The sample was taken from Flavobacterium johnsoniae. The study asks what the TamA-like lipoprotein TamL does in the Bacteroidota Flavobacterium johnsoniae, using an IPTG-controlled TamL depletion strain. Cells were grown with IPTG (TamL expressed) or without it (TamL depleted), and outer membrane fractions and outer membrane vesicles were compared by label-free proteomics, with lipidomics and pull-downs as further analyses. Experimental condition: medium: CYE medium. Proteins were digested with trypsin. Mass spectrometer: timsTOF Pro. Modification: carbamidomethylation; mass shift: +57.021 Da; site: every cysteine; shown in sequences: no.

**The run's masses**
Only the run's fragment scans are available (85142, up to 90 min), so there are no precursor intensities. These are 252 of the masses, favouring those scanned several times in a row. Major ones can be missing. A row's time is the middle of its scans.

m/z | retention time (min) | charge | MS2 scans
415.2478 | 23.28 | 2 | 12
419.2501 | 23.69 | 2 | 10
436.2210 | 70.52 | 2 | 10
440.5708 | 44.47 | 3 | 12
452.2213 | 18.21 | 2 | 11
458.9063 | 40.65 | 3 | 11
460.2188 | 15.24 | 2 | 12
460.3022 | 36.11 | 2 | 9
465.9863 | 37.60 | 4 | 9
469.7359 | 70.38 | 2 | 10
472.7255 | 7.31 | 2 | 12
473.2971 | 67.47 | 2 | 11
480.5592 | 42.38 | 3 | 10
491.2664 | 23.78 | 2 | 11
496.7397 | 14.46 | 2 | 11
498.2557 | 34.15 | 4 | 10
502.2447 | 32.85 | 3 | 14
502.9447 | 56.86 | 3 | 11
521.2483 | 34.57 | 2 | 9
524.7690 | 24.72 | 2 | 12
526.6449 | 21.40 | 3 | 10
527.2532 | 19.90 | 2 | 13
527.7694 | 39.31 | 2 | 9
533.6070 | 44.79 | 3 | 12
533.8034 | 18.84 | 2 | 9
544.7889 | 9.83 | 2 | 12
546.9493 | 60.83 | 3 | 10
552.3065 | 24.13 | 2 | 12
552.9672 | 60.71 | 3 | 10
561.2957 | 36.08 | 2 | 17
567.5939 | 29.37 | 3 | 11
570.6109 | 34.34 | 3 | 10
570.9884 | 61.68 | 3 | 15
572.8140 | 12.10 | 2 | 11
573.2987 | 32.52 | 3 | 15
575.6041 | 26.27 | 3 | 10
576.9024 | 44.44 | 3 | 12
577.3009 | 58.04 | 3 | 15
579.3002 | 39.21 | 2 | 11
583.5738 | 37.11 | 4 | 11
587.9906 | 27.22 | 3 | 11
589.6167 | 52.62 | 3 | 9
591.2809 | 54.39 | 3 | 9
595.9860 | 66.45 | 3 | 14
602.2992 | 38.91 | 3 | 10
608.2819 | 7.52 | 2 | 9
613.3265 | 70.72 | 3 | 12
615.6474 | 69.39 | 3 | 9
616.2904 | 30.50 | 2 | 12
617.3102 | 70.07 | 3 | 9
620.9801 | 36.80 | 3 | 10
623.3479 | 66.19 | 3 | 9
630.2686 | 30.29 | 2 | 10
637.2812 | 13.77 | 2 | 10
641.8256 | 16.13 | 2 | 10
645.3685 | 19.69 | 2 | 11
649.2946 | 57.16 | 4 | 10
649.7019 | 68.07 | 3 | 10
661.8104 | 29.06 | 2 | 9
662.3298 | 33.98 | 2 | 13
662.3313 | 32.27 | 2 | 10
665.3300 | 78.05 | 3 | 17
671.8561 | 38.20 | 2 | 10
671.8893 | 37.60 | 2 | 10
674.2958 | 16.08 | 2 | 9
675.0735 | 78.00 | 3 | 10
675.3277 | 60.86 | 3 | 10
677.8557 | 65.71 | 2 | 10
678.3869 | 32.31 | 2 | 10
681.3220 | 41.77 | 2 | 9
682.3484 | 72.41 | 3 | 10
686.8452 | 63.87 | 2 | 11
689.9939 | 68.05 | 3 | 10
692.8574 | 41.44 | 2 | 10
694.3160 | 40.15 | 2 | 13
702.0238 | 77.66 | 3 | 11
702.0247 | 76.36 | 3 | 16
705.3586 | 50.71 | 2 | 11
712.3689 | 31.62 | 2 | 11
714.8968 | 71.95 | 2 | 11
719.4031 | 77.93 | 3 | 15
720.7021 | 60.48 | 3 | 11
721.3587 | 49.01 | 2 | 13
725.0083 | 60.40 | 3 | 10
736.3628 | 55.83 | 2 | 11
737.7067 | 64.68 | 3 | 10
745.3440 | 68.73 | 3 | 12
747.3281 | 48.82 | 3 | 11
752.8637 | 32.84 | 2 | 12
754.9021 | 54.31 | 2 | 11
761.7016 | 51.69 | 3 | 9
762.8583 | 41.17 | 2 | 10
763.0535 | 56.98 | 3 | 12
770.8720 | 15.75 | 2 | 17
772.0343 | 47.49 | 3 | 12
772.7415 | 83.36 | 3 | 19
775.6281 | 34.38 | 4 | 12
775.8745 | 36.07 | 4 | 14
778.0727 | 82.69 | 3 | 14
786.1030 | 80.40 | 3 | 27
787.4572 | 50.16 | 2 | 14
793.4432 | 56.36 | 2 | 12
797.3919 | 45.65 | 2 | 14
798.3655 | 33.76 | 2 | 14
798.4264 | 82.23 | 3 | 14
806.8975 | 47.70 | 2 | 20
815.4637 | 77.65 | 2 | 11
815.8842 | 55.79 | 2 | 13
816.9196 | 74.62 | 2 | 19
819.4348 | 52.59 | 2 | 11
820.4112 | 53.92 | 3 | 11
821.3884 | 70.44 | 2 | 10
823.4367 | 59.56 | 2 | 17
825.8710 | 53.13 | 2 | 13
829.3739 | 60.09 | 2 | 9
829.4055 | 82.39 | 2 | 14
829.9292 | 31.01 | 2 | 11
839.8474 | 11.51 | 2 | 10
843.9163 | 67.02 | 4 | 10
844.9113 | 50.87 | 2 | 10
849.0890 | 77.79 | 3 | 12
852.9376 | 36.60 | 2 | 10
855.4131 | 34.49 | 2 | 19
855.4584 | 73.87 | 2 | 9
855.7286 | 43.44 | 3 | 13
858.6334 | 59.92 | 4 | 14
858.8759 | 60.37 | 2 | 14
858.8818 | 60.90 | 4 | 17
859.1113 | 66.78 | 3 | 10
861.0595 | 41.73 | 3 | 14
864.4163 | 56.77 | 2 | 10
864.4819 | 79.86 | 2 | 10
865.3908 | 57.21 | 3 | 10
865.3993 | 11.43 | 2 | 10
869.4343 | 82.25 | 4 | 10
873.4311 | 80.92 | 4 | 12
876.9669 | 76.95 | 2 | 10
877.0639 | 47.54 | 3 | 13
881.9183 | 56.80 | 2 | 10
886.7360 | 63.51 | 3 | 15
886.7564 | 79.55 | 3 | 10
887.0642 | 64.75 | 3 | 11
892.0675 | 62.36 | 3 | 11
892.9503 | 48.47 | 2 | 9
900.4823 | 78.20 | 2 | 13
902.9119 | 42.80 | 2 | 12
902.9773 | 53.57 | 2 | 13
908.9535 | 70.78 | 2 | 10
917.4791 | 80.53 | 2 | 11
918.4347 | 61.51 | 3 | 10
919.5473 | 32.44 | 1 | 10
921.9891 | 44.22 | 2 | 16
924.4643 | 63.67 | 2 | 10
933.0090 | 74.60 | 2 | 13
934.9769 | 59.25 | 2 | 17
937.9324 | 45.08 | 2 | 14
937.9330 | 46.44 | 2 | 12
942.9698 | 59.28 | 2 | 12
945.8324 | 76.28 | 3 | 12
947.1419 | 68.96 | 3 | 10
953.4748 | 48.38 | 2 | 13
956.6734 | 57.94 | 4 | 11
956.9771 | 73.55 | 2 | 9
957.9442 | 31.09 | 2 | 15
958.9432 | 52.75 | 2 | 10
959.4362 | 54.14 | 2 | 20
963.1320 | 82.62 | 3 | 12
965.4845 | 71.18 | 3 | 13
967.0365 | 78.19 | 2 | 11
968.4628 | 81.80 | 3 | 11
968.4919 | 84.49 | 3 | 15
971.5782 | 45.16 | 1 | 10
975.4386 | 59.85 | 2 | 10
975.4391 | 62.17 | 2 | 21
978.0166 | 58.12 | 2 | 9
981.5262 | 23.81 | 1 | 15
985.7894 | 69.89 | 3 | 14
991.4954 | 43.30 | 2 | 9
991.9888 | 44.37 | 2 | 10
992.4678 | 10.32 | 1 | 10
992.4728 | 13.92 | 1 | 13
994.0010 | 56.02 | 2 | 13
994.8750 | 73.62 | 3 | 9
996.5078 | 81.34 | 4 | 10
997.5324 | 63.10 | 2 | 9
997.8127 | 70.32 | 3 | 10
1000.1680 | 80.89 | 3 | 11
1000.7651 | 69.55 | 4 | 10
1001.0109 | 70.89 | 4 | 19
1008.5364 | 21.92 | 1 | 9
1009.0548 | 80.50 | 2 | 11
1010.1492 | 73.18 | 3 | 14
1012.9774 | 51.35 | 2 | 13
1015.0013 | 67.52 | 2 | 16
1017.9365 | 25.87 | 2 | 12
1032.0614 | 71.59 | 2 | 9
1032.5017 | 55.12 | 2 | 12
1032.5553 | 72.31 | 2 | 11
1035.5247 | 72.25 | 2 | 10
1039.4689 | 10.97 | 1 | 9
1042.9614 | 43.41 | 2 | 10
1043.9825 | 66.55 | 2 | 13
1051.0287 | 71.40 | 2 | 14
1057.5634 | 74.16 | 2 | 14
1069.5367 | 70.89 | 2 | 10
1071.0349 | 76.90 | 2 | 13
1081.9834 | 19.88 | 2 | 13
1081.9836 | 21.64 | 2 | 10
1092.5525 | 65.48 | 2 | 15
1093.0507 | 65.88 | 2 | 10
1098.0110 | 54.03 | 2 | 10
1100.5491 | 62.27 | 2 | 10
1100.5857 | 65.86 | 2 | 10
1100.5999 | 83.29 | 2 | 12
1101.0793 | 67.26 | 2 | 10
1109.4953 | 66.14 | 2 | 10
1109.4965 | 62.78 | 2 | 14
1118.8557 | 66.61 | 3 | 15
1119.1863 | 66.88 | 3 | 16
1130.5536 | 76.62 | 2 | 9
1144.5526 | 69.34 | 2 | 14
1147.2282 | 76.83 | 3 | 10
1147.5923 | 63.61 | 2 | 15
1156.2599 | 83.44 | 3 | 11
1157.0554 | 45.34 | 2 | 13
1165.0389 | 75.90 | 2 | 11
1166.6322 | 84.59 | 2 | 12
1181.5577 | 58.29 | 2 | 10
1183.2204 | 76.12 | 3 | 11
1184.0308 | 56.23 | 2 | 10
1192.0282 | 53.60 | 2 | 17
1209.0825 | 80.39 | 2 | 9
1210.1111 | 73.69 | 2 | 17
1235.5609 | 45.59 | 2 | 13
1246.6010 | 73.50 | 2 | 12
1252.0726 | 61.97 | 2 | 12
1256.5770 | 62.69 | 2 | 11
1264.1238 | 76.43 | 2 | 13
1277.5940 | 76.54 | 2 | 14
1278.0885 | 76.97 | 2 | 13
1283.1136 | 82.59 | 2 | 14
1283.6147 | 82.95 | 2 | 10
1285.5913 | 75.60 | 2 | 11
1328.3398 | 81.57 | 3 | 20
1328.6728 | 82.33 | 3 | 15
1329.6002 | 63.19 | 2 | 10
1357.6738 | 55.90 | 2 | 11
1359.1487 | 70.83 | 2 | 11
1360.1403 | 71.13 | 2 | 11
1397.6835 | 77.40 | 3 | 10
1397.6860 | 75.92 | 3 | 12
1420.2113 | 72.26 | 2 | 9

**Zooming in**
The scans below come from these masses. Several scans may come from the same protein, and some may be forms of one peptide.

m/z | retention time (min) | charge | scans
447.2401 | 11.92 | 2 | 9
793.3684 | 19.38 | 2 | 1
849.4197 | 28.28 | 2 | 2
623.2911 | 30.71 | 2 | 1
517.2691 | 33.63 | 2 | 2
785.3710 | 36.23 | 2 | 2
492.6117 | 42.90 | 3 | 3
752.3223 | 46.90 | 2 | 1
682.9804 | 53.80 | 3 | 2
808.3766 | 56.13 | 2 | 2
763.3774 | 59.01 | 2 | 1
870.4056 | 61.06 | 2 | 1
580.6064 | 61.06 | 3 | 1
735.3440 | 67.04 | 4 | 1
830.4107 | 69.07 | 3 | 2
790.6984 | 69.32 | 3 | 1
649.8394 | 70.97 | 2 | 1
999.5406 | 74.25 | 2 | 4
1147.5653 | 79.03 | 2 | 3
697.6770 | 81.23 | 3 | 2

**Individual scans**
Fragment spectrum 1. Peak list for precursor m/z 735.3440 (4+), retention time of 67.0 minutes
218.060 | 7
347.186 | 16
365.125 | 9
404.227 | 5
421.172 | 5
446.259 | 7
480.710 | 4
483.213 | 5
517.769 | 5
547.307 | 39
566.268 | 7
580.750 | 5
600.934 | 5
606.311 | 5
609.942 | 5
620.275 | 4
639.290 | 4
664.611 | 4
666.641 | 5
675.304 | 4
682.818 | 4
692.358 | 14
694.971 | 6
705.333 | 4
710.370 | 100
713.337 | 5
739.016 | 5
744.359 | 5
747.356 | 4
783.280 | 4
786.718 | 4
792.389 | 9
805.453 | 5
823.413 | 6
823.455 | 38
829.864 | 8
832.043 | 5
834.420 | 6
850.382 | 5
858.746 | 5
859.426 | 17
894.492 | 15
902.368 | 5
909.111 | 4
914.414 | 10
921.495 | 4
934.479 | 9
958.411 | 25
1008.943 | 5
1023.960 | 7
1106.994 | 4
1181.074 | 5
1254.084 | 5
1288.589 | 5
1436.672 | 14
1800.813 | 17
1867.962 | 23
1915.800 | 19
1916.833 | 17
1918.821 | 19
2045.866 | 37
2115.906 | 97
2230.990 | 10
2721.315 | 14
Match: GCFMANFKPNRGDYAADEALYTVEAK (prob. 0.90)
Source protein: GldK (gldK, Q5EGM5)
Marked peaks: b2 at 218.06, y3 at 347.19, b3 at 365.13, int(DYAA) at 421.17, y4 at 446.26, y5 at 547.31, b16+++ at 600.93, b17+++ at 639.29, y6-H2O at 692.36, y6 at 710.37, y13-H2O++ at 713.34, y7-H2O at 805.45, y7 at 823.46, b14++ at 829.86, y23+++ at 858.75, y8 at 894.49, b17++ at 958.41, b16 at 1800.81, b17 at 1915.80, b19 at 2115.91, y24 at 2721.32

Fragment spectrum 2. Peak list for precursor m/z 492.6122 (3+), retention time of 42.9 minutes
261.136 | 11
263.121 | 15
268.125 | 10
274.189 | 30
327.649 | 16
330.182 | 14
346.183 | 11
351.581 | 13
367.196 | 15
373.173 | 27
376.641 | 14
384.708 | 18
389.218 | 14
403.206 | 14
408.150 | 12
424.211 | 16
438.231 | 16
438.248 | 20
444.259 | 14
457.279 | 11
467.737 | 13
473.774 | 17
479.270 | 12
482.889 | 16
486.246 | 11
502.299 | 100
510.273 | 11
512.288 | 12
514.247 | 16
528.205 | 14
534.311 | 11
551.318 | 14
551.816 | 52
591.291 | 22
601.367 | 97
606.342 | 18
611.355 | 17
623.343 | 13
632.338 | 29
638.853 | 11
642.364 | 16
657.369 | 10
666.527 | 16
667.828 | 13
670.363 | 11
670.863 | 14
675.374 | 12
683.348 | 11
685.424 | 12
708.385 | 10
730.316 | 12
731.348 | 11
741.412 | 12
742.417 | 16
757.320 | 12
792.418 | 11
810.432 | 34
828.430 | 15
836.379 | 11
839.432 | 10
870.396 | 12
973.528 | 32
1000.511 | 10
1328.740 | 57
Match: FNIKEDKVIDVR (prob. 0.99)
Source protein: Beta-lactamase domain protein (Fjoh_4881, A5FA92)
Marked peaks: y2 at 274.19, int(KED) at 373.17, y3 at 389.22, b7++ at 438.23, y4 at 502.30, y9++ at 551.32, y5 at 601.37, b5 at 632.34, b11-H2O++ at 642.36, y8 at 973.53, y11 at 1328.74

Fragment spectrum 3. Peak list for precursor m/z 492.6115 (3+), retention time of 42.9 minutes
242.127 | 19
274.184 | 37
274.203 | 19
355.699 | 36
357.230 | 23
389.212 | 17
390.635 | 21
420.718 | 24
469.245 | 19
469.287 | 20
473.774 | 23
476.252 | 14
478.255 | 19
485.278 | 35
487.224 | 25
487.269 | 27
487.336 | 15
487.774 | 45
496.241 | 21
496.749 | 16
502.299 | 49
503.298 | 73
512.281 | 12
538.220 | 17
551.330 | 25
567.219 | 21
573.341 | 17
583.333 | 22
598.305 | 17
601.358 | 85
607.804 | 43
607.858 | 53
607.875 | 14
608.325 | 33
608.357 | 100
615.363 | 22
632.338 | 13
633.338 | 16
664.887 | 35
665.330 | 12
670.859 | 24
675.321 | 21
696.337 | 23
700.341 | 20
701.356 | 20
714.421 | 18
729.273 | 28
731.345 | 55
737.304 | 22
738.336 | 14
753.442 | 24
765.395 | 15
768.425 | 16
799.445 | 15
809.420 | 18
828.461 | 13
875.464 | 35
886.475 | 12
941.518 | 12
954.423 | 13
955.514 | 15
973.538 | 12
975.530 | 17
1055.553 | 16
The same precursor as scan 2 and at about the same time. Shared peaks include that scan's b5, y2, y3, y4, y5 and y8.
Match: FNIKEDKVIDVR (prob. 0.99)
Source protein: Beta-lactamase domain protein (Fjoh_4881, A5FA92)
Marked peaks: y2 at 274.18, y3 at 389.21, y8-H2O++ at 478.26, b4-H2O at 485.28, y8++ at 487.27, b8++ at 487.77, y4 at 502.30, b4 at 503.30, y5 at 601.36, y10++ at 607.86, b5 at 632.34, y11++ at 664.89, b7 at 875.46, y8-H2O at 955.51, y8 at 973.54

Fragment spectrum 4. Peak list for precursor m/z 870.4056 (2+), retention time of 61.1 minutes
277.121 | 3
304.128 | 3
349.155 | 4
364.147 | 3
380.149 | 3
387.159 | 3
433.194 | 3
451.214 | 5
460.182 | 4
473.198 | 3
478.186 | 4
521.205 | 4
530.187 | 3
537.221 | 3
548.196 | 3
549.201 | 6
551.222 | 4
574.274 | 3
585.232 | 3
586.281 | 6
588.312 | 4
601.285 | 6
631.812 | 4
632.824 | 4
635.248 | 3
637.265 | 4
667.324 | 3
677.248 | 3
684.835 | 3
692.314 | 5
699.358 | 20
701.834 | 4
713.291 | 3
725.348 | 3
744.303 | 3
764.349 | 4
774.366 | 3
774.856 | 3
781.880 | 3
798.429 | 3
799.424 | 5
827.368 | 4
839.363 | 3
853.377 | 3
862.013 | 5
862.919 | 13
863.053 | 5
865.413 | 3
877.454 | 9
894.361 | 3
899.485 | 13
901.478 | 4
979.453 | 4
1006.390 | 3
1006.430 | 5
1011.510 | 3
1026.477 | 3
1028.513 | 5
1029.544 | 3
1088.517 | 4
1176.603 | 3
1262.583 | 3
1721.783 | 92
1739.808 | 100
Match: QGYESFETVLHNGMK (prob. 0.90)
Source protein: Beta-lactamase domain protein (Fjoh_4881, A5FA92)
Marked peaks: b3 at 349.16, b4-H2O at 460.18, b4 at 478.19, b5-NH3 at 548.20, y5 at 586.28, y11++ at 631.81, y6 at 699.36, y7 at 798.43, y8 at 899.49, y9-NH3 at 1011.51, y9 at 1028.51, parent at 1739.81

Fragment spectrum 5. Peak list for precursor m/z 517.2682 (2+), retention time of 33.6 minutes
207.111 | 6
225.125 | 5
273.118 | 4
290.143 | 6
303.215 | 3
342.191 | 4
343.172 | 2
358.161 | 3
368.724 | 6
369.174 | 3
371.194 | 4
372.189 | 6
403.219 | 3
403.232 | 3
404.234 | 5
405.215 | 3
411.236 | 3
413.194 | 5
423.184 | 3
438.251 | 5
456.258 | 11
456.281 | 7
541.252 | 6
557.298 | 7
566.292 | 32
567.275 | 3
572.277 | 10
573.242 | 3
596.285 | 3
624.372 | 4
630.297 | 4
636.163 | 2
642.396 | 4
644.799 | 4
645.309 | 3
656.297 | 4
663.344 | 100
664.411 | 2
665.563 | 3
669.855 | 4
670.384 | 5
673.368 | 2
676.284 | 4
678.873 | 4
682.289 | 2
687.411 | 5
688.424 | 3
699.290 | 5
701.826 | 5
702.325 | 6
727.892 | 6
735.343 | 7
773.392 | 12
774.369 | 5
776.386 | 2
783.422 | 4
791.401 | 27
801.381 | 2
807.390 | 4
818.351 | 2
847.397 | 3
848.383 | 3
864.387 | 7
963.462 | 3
Match: EIQPYLDR (prob. 0.99)
Source protein: Beta-lactamase domain protein (Fjoh_4881, A5FA92)
Marked peaks: b2-H2O at 225.13, y2-NH3 at 273.12, y2 at 290.14, b3 at 371.19, y3 at 403.23, y4 at 566.29, y5 at 663.34, y6-H2O at 773.39, y6-NH3 at 774.37, y6 at 791.40

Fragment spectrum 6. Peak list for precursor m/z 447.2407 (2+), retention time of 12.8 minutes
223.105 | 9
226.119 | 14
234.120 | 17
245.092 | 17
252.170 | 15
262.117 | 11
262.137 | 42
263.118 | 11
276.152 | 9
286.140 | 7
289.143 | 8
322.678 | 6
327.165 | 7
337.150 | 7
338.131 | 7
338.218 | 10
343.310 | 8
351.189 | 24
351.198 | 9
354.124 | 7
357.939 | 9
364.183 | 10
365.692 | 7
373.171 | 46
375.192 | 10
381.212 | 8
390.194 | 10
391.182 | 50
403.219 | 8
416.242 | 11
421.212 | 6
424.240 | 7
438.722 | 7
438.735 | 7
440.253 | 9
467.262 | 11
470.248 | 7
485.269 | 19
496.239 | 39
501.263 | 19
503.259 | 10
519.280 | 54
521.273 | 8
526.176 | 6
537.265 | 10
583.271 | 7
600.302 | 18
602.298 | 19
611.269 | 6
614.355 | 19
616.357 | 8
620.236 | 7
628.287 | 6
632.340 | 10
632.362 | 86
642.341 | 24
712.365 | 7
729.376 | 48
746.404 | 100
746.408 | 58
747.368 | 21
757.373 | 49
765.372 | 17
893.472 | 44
Relative to scan 2, the neutral mass is about 582.35 Da lighter. Shared peaks include that scan's b5. Moved by the same mass: scan 2's y8 to 391.18 (y3 here), y11 to 746.40 (y6 here).
Match: FNIKEDK (prob. 0.99)
Source protein: Beta-lactamase domain protein (Fjoh_4881, A5FA92)
Marked peaks: a2 at 234.12, b2-NH3 at 245.09, b2 at 262.12, y2 at 262.14, y3-H2O at 373.17, y3 at 391.18, parent-NH3++ at 438.72, int(NIKE) at 485.27, y4-H2O at 501.26, y4 at 519.28, y5-H2O at 614.36, b5 at 632.34, y5 at 632.36, y6-NH3 at 729.38, y6 at 746.40, b6 at 747.37, parent at 893.47

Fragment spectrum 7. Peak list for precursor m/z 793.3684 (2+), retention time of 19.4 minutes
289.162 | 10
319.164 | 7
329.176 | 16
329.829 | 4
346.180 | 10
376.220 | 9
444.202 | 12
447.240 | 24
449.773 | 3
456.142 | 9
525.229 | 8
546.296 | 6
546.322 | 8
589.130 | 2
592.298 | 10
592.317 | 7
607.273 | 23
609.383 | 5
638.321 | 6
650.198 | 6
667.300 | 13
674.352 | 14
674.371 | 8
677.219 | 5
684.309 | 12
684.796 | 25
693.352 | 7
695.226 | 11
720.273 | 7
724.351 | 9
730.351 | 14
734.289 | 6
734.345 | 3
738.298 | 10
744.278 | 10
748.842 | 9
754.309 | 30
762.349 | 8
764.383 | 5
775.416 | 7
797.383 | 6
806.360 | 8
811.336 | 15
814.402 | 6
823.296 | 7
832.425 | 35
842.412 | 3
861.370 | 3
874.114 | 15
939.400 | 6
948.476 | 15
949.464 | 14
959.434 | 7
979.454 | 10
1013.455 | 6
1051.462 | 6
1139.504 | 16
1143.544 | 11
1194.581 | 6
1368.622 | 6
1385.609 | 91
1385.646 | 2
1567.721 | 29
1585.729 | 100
Match: TVQDYM[Oxidation]GTQVTGGGR (prob. 0.99)
Source protein: GldK (gldK, Q5EGM5)
Marked peaks: y3 at 289.16, b3 at 329.18, y4 at 346.18, b4 at 444.20, y5 at 447.24, y6 at 546.30, b5 at 607.27, y7 at 674.35, y13-H2O++ at 684.31, y13-NH3++ at 684.80, y14-NH3++ at 734.35, b6 at 754.31, y8 at 775.42, b7 at 811.34, y9-H2O at 814.40, y9 at 832.43, y10 at 979.45, b10 at 1139.50, y13 at 1385.61, parent at 1585.73

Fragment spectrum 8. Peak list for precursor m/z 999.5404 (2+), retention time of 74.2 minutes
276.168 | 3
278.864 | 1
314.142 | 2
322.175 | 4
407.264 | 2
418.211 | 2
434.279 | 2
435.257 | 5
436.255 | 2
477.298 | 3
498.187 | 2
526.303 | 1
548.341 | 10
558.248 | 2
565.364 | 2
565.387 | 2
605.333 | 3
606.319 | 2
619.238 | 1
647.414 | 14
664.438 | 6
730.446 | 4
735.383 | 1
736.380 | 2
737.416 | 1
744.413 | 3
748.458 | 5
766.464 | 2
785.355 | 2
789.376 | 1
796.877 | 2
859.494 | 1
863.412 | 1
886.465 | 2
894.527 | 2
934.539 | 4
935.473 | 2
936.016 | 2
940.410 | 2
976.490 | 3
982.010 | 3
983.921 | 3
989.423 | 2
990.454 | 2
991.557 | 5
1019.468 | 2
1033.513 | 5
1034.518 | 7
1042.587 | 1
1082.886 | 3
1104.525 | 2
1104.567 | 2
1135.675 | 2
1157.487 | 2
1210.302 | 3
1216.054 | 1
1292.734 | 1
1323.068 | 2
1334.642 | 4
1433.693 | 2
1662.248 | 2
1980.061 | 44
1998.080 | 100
Match: QPIILVTEAGLEEETVTR (prob. 0.90)
Source protein: Beta-lactamase domain protein (Fjoh_4881, A5FA92)
Marked peaks: y2 at 276.17, b3-NH3 at 322.18, b4-H2O at 434.28, b4-NH3 at 435.26, b5-NH3 at 548.34, b5 at 565.36, y5 at 605.33, b6-NH3 at 647.41, b6 at 664.44, b7-NH3 at 748.46, y7 at 863.41, b8 at 894.53, y8 at 976.49, y9 at 1033.51, y10 at 1104.57, b11 at 1135.68, y12 at 1334.64, y13 at 1433.69, parent at 1998.08

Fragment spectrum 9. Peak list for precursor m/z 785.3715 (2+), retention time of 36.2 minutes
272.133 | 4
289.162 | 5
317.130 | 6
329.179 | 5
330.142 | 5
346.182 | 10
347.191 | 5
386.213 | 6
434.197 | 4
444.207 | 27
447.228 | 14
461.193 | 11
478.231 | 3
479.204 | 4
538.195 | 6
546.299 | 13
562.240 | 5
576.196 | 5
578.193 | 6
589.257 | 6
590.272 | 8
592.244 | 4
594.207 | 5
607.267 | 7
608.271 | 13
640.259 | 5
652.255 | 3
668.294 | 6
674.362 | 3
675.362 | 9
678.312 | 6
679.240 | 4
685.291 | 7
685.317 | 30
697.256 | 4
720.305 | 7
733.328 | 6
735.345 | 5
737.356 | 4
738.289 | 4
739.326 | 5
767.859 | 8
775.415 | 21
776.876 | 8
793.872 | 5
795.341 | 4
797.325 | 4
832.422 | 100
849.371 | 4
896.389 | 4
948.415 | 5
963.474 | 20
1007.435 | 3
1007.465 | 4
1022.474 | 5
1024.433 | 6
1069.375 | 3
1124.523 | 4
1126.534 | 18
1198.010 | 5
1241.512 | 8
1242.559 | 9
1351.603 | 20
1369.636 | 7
Against scan 7, this peptide measures about 15.99 Da lighter. Recurring here: scan 7's b5, y3, y4, y5, y6, y7, y8 and y9. Shifted by that mass: scan 7's b7 to 795.34, y10 to 963.47, y13 to 1369.64.
Match: TVQDYMGTQVTGGGR (prob. 0.99)
Source protein: GldK (gldK, Q5EGM5)
Marked peaks: y3-NH3 at 272.13, y3 at 289.16, b3 at 329.18, y4 at 346.18, b4 at 444.21, y5 at 447.23, int(QDYM) at 538.20, y6 at 546.30, b5-H2O at 589.26, b5 at 607.27, y7 at 674.36, y13++ at 685.32, b6-H2O at 720.31, y8 at 775.42, b7 at 795.34, y9 at 832.42, b8 at 896.39, y10 at 963.47, b9 at 1024.43, y11 at 1126.53, y13-H2O at 1351.60, y13 at 1369.64

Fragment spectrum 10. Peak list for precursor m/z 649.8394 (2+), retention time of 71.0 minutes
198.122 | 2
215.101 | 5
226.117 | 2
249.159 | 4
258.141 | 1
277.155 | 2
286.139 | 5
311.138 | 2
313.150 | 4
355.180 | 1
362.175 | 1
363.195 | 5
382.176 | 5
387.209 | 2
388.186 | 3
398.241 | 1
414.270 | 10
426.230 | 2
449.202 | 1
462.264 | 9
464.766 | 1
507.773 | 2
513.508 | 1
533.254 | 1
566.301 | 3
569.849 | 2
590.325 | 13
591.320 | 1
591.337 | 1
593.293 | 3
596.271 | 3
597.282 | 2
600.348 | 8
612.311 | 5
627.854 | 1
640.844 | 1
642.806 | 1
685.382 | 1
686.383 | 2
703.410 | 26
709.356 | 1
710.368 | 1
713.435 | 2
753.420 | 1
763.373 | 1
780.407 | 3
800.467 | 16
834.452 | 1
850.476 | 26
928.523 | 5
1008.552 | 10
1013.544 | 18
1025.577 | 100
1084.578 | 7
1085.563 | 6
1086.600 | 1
Match: DVAYFLQVSTR (prob. 0.99)
Source protein: GldK (gldK, Q5EGM5)
Marked peaks: b2 at 215.10, a3 at 258.14, b3 at 286.14, y3 at 363.20, int(AYF) at 382.18, b4 at 449.20, y4 at 462.26, y5 at 590.33, b5 at 596.27, parent-H2O++ at 640.84, y6-NH3 at 686.38, y6 at 703.41, b6 at 709.36, y7 at 850.48, y8 at 1013.54, y9 at 1084.58

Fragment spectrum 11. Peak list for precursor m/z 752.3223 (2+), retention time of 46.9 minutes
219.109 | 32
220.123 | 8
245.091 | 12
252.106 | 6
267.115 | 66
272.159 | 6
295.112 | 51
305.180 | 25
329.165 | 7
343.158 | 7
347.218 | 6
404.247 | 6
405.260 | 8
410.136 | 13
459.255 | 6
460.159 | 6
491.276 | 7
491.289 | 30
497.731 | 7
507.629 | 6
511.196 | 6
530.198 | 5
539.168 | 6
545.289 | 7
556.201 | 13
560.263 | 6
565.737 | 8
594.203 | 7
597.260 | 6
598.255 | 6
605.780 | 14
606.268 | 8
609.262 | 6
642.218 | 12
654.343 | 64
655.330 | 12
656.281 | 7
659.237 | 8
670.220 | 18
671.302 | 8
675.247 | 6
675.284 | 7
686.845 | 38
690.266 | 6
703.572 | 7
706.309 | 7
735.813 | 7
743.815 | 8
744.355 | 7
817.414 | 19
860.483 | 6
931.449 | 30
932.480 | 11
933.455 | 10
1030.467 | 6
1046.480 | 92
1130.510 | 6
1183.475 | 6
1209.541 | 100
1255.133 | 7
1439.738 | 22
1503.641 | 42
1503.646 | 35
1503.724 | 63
Match: YMYDNYYSVGTK (prob. 0.99)
Source protein: GldK (gldK, Q5EGM5)
Marked peaks: a2 at 267.12, b2 at 295.11, y3 at 305.18, y4 at 404.25, int(MYD) at 410.14, y5 at 491.28, int(YDNY) at 556.20, y6 at 654.34, b5-NH3 at 670.22, parent-NH3++ at 743.82, y7 at 817.41, y8 at 931.45, y9 at 1046.48, y10 at 1209.54, parent at 1503.64

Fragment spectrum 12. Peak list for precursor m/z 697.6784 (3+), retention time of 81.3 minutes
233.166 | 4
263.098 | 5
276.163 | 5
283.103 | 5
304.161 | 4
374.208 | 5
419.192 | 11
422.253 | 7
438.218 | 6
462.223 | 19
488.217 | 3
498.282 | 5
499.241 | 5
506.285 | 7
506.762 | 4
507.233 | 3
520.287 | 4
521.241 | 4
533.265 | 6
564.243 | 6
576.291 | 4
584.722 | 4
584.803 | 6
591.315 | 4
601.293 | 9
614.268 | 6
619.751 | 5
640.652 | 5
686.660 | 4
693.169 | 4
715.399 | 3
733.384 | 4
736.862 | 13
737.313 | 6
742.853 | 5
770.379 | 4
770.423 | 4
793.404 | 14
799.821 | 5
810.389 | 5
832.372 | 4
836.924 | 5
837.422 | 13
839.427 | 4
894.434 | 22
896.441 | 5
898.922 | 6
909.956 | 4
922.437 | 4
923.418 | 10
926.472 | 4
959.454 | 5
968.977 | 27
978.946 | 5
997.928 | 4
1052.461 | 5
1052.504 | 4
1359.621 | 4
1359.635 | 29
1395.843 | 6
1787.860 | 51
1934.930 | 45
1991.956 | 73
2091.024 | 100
Match: VGFDSIIGHLEGGFEAWEK (prob. 0.99)
Source protein: Beta-lactamase domain protein (Fjoh_4881, A5FA92)
Marked peaks: b3 at 304.16, b4 at 419.19, y8++ at 462.22, b5-H2O at 488.22, b10++ at 520.29, y4 at 533.27, b11++ at 584.80, b6-H2O at 601.29, y13++ at 736.86, y14++ at 793.40, y15++ at 836.92, y16++ at 894.43, y8 at 923.42, b9 at 926.47, y17-NH3++ at 959.45, y9 at 1052.46, y12 at 1359.64, y16 at 1787.86, y17 at 1934.93, y18 at 1991.96, parent at 2091.02

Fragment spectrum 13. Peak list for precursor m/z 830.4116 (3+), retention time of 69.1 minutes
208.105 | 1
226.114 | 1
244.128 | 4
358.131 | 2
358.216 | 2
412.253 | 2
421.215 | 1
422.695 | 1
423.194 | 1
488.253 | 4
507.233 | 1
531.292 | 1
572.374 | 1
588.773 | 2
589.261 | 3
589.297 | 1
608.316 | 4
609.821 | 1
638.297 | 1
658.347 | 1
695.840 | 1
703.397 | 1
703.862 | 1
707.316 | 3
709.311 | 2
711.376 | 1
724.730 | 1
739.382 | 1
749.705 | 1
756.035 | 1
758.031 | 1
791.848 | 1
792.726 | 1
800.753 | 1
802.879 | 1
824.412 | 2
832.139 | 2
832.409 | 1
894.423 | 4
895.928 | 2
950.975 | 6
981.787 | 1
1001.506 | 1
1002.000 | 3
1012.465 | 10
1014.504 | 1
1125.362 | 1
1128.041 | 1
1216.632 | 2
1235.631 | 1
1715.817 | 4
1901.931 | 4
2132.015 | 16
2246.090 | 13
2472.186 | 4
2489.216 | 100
Match: DKIMTLADDVIVYPAHGAGSACGK (prob. 0.90)
Source protein: Beta-lactamase domain protein (Fjoh_4881, A5FA92)
Marked peaks: b2 at 244.13, y9++ at 422.70, b4 at 488.25, b5 at 589.30, b11++ at 608.32, y8 at 707.32, b13++ at 739.38, parent-H2O+++ at 824.41, y18++ at 894.42, y19++ at 950.98, y20++ at 1001.51, y11 at 1012.47, y22 at 2246.09, parent at 2489.22

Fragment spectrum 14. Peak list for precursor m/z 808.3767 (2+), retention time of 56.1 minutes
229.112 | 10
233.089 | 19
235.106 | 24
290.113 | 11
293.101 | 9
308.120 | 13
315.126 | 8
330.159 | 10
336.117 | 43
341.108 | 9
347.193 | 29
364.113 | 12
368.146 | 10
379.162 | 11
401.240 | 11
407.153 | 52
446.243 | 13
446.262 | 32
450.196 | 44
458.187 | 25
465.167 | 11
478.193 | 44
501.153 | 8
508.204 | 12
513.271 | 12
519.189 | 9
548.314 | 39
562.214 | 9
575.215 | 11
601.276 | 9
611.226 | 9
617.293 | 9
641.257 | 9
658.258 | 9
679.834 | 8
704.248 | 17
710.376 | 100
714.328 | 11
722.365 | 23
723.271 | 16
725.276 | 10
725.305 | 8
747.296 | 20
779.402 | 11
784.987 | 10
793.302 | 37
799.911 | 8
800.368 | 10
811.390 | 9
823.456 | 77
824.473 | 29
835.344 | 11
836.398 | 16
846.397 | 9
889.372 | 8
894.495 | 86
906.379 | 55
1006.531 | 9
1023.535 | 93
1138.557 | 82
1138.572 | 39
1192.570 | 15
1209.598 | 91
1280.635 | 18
Compared with scan 1, this peptide measures about 1322.61 Da lighter. Recurring here: that scan's y3, y4, y6, y7 and y8. Moved by the same mass: scan 1's b16 to 478.19 (b5 here), b19 to 793.30 (b8 here).
Match: GDYAADEALYTVEAK (prob. 0.99)
Source protein: GldK (gldK, Q5EGM5)
Marked peaks: int(YA) at 235.11, a3 at 308.12, y3-NH3 at 330.16, b3 at 336.12, y3 at 347.19, a4 at 379.16, b4 at 407.15, y4 at 446.26, a5 at 450.20, b5 at 478.19, b6-H2O at 575.22, b7-H2O at 704.25, y6 at 710.38, y13++ at 722.37, b8 at 793.30, y7 at 823.46, y8 at 894.50, b9 at 906.38, y9 at 1023.54, y10 at 1138.56, y11-NH3 at 1192.57, y11 at 1209.60, y12 at 1280.64

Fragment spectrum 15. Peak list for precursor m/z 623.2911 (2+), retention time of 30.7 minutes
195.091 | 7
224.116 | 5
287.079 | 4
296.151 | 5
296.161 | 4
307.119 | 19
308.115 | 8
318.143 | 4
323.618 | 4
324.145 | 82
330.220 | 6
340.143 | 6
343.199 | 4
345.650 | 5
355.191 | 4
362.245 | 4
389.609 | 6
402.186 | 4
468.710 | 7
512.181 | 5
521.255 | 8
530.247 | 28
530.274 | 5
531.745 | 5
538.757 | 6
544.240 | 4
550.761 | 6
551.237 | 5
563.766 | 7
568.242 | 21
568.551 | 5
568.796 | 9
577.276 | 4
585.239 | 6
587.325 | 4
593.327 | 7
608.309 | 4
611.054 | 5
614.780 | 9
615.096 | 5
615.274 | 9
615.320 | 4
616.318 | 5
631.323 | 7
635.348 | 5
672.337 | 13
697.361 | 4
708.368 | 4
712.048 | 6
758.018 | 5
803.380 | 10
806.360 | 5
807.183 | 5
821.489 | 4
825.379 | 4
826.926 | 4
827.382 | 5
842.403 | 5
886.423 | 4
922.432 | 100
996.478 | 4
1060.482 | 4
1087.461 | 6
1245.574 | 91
Match: WHPEKPYGMT (prob. 0.99)
Source protein: GldK (gldK, Q5EGM5)
Marked peaks: a2 at 296.15, int(PYG) at 318.14, b2 at 324.15, y9++ at 530.25, y5 at 568.24, parent-NH3++ at 614.78, int(PEKPYG) at 672.34, y7 at 825.38, y8 at 922.43, parent at 1245.57

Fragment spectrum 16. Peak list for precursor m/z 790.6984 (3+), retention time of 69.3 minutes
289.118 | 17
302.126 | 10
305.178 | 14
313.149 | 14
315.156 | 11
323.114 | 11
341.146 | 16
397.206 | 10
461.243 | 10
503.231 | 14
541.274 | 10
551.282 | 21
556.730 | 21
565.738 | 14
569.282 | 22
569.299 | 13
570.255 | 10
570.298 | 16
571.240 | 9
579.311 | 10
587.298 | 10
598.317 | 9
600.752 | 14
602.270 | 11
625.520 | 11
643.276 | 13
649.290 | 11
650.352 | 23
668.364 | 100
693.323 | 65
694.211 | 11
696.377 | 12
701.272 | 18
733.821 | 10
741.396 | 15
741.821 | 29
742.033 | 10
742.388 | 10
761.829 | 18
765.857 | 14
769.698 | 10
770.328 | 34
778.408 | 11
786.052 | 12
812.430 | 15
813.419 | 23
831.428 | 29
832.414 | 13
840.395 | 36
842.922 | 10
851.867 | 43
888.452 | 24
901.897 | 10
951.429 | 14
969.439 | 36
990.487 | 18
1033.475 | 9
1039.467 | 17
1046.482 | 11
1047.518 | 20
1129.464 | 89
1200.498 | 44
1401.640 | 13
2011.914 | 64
Match: ETGAPIVYGPNAACEFDCISAK (prob. 0.99)
Source protein: Beta-lactamase domain protein (Fjoh_4881, A5FA92)
Marked peaks: y3 at 305.18, b4-H2O at 341.15, b6-H2O at 551.28, y9-NH3++ at 556.73, b6 at 569.30, y10++ at 600.75, b7-H2O at 650.35, b7 at 668.36, y6 at 693.32, y13++ at 741.82, y14-NH3++ at 761.83, y14++ at 770.33, b8-H2O at 813.42, b8 at 831.43, y7 at 840.40, y15++ at 851.87, b9 at 888.45, y8-H2O at 951.43, y8 at 969.44, y19-NH3++ at 1033.48, y9 at 1129.46, y10 at 1200.50, b14 at 1401.64, y18 at 2011.91

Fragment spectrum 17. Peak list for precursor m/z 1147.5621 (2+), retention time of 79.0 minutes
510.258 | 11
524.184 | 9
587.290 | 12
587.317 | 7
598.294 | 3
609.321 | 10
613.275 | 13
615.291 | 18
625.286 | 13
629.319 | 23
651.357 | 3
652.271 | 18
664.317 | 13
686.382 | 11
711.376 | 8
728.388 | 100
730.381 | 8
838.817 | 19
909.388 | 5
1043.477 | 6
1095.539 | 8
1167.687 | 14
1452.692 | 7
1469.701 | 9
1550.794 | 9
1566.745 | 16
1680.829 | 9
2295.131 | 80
Match: EVTDGLLPPPAYFSMNVAMNK (prob. 0.60); else something unlisted (prob. 0.40)
Source protein: Beta-lactamase domain protein (Fjoh_4881, A5FA92), if the peptide is right
Marked peaks: b6 at 615.29, b7 at 728.39, y13-NH3 at 1452.69, y13 at 1469.70, y14 at 1566.75

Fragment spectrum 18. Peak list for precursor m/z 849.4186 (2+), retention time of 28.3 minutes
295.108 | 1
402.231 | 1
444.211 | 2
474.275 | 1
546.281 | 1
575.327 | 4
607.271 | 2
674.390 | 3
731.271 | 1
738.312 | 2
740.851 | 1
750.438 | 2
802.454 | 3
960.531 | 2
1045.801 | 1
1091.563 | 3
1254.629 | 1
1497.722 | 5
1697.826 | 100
Relative to scan 9, this peptide measures about 128.09 Da heavier. The peaks in common include that scan's b4 and b5. Shifted by that mass: that scan's y4 to 474.28 (y5 here), y5 to 575.33 (y6 here), y6 to 674.39 (y7 here), y7 to 802.45 (y8 here), y9 to 960.53 (y10 here).
Match: TVQDYMGTQVTGGGRK (prob. 0.99)
Source protein: GldK (gldK, Q5EGM5)
Marked peaks: b4 at 444.21, y5 at 474.28, y11++ at 546.28, y6 at 575.33, b5 at 607.27, y7 at 674.39, b6 at 738.31, y14-NH3++ at 740.85, y8 at 802.45, y10 at 960.53, y11 at 1091.56, y12 at 1254.63, y14 at 1497.72, parent at 1697.83

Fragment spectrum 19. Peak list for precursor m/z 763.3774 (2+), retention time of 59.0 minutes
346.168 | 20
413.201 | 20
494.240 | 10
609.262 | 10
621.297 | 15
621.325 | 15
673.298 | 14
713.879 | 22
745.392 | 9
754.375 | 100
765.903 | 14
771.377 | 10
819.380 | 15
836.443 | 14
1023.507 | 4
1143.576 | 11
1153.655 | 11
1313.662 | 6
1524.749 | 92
Match: QFVEWVKDSTMR (prob. 0.90)
Source protein: GldK (gldK, Q5EGM5)
Marked peaks: y4 at 494.24, y5 at 609.26, b5-NH3 at 673.30, parent-H2O++ at 754.38, b6-H2O at 771.38, y7 at 836.44

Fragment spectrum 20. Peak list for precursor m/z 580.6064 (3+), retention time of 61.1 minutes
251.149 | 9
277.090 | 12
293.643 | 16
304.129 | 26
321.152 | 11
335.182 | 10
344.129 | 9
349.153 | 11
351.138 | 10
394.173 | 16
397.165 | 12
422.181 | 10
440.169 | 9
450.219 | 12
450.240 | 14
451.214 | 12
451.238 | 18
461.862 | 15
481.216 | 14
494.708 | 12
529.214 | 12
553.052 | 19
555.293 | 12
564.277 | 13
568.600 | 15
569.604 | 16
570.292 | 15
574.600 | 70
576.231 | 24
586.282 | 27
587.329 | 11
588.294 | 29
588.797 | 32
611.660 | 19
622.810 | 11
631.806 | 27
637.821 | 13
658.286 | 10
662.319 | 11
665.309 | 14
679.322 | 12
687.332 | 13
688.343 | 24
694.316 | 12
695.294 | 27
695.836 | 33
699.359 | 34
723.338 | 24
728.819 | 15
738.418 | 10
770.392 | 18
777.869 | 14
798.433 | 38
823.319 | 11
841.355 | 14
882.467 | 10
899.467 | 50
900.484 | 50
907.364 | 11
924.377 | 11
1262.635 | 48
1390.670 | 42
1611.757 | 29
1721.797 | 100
The same neutral mass as scan 4, at another charge and at about the same time. The peaks in common include that scan's b3, y5, y6, y7, y8 and y11++.
Match: QGYESFETVLHNGMK (prob. 0.99)
Source protein: Beta-lactamase domain protein (Fjoh_4881, A5FA92)
Marked peaks: y5++ at 293.64, a3 at 321.15, b3 at 349.15, int(HNGM) at 440.17, y8++ at 450.24, parent-H2O+++ at 574.60, y5 at 586.28, y10++ at 588.29, y10++ 13C at 588.80, y11-H2O++ at 622.81, y11++ at 631.81, y12-H2O++ at 687.33, b12-H2O++ at 694.32, y6 at 699.36, y13++ at 777.87, y7 at 798.43, b7-H2O at 823.32, y8-NH3 at 882.47, y8 at 899.47, b8-H2O at 924.38, y11 at 1262.64, y14 at 1611.76

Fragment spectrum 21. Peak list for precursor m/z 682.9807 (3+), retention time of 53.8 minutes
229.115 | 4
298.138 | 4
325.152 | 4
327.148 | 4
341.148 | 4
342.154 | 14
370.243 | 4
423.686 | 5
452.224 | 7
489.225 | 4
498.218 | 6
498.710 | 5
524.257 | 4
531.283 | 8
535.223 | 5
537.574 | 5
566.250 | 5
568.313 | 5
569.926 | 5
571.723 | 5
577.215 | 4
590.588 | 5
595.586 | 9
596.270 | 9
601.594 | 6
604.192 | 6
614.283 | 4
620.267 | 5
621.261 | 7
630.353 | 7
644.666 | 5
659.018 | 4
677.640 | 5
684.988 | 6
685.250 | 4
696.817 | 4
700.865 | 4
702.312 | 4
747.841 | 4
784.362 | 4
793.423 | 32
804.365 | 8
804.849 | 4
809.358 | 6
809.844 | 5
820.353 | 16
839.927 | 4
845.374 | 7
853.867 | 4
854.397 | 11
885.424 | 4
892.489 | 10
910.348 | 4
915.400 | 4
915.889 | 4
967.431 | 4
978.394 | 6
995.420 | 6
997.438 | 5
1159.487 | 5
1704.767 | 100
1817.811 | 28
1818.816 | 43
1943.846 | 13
Match: DINPNEHFFLHCAGGYR (prob. 0.99)
Source protein: Beta-lactamase domain protein (Fjoh_4881, A5FA92)
Marked peaks: b2 at 229.12, b3-H2O at 325.15, y6++ at 342.15, y4 at 452.22, b10++ at 614.28, y13++ at 804.37, b7 at 820.35, b8 at 967.43, y14 at 1704.77, y15 at 1818.82

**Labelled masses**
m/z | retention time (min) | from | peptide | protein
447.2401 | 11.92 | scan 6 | FNIKEDK | Beta-lactamase domain protein (A5FA92)
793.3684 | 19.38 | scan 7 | TVQDYM[Oxidation]GTQVTGGGR | gldK
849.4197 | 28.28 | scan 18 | TVQDYMGTQVTGGGRK | gldK
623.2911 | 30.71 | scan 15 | WHPEKPYGMT | gldK
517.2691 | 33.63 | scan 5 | EIQPYLDR | Beta-lactamase domain protein (A5FA92)
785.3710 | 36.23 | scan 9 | TVQDYMGTQVTGGGR | gldK
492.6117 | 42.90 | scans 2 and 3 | FNIKEDKVIDVR | Beta-lactamase domain protein (A5FA92)
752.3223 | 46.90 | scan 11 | YMYDNYYSVGTK | gldK
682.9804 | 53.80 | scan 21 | DINPNEHFFLHCAGGYR | Beta-lactamase domain protein (A5FA92)
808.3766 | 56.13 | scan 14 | GDYAADEALYTVEAK | gldK
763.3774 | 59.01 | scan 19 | QFVEWVKDSTMR | gldK
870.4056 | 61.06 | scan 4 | QGYESFETVLHNGMK | Beta-lactamase domain protein (A5FA92)
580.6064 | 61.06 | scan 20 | QGYESFETVLHNGMK | Beta-lactamase domain protein (A5FA92)
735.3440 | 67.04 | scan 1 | GCFMANFKPNRGDYAADEALYTVEAK | gldK
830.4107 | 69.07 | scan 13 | DKIMTLADDVIVYPAHGAGSACGK | Beta-lactamase domain protein (A5FA92)
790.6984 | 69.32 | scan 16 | ETGAPIVYGPNAACEFDCISAK | Beta-lactamase domain protein (A5FA92)
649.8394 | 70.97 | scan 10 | DVAYFLQVSTR | gldK
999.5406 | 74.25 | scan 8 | QPIILVTEAGLEEETVTR | Beta-lactamase domain protein (A5FA92)
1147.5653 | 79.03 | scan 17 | EVTDGLLPPPAYFSMNVAMNK (uncertain) | Beta-lactamase domain protein (A5FA92), if the peptide is right
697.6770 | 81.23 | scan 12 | VGFDSIIGHLEGGFEAWEK | Beta-lactamase domain protein (A5FA92)

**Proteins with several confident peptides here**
- Scans 1, 7, 9, 10, 11, 14, 15, 18 and 19: 8 peptides of GldK (gldK, Q5EGM5). These scans cover residues 34-43, 89-100, 144-155, 342-367, 423-433 and 449-464 of its 464 residues.
- Scans 2, 3, 4, 5, 6, 8, 12, 13, 16, 20 and 21: 9 peptides of Beta-lactamase domain protein (Fjoh_4881, A5FA92). These scans cover residues 32-39, 69-90, 167-190, 243-257, 314-331, 335-353, 373-384 and 411-427 of its 471 residues. Scan 17 may belong here too.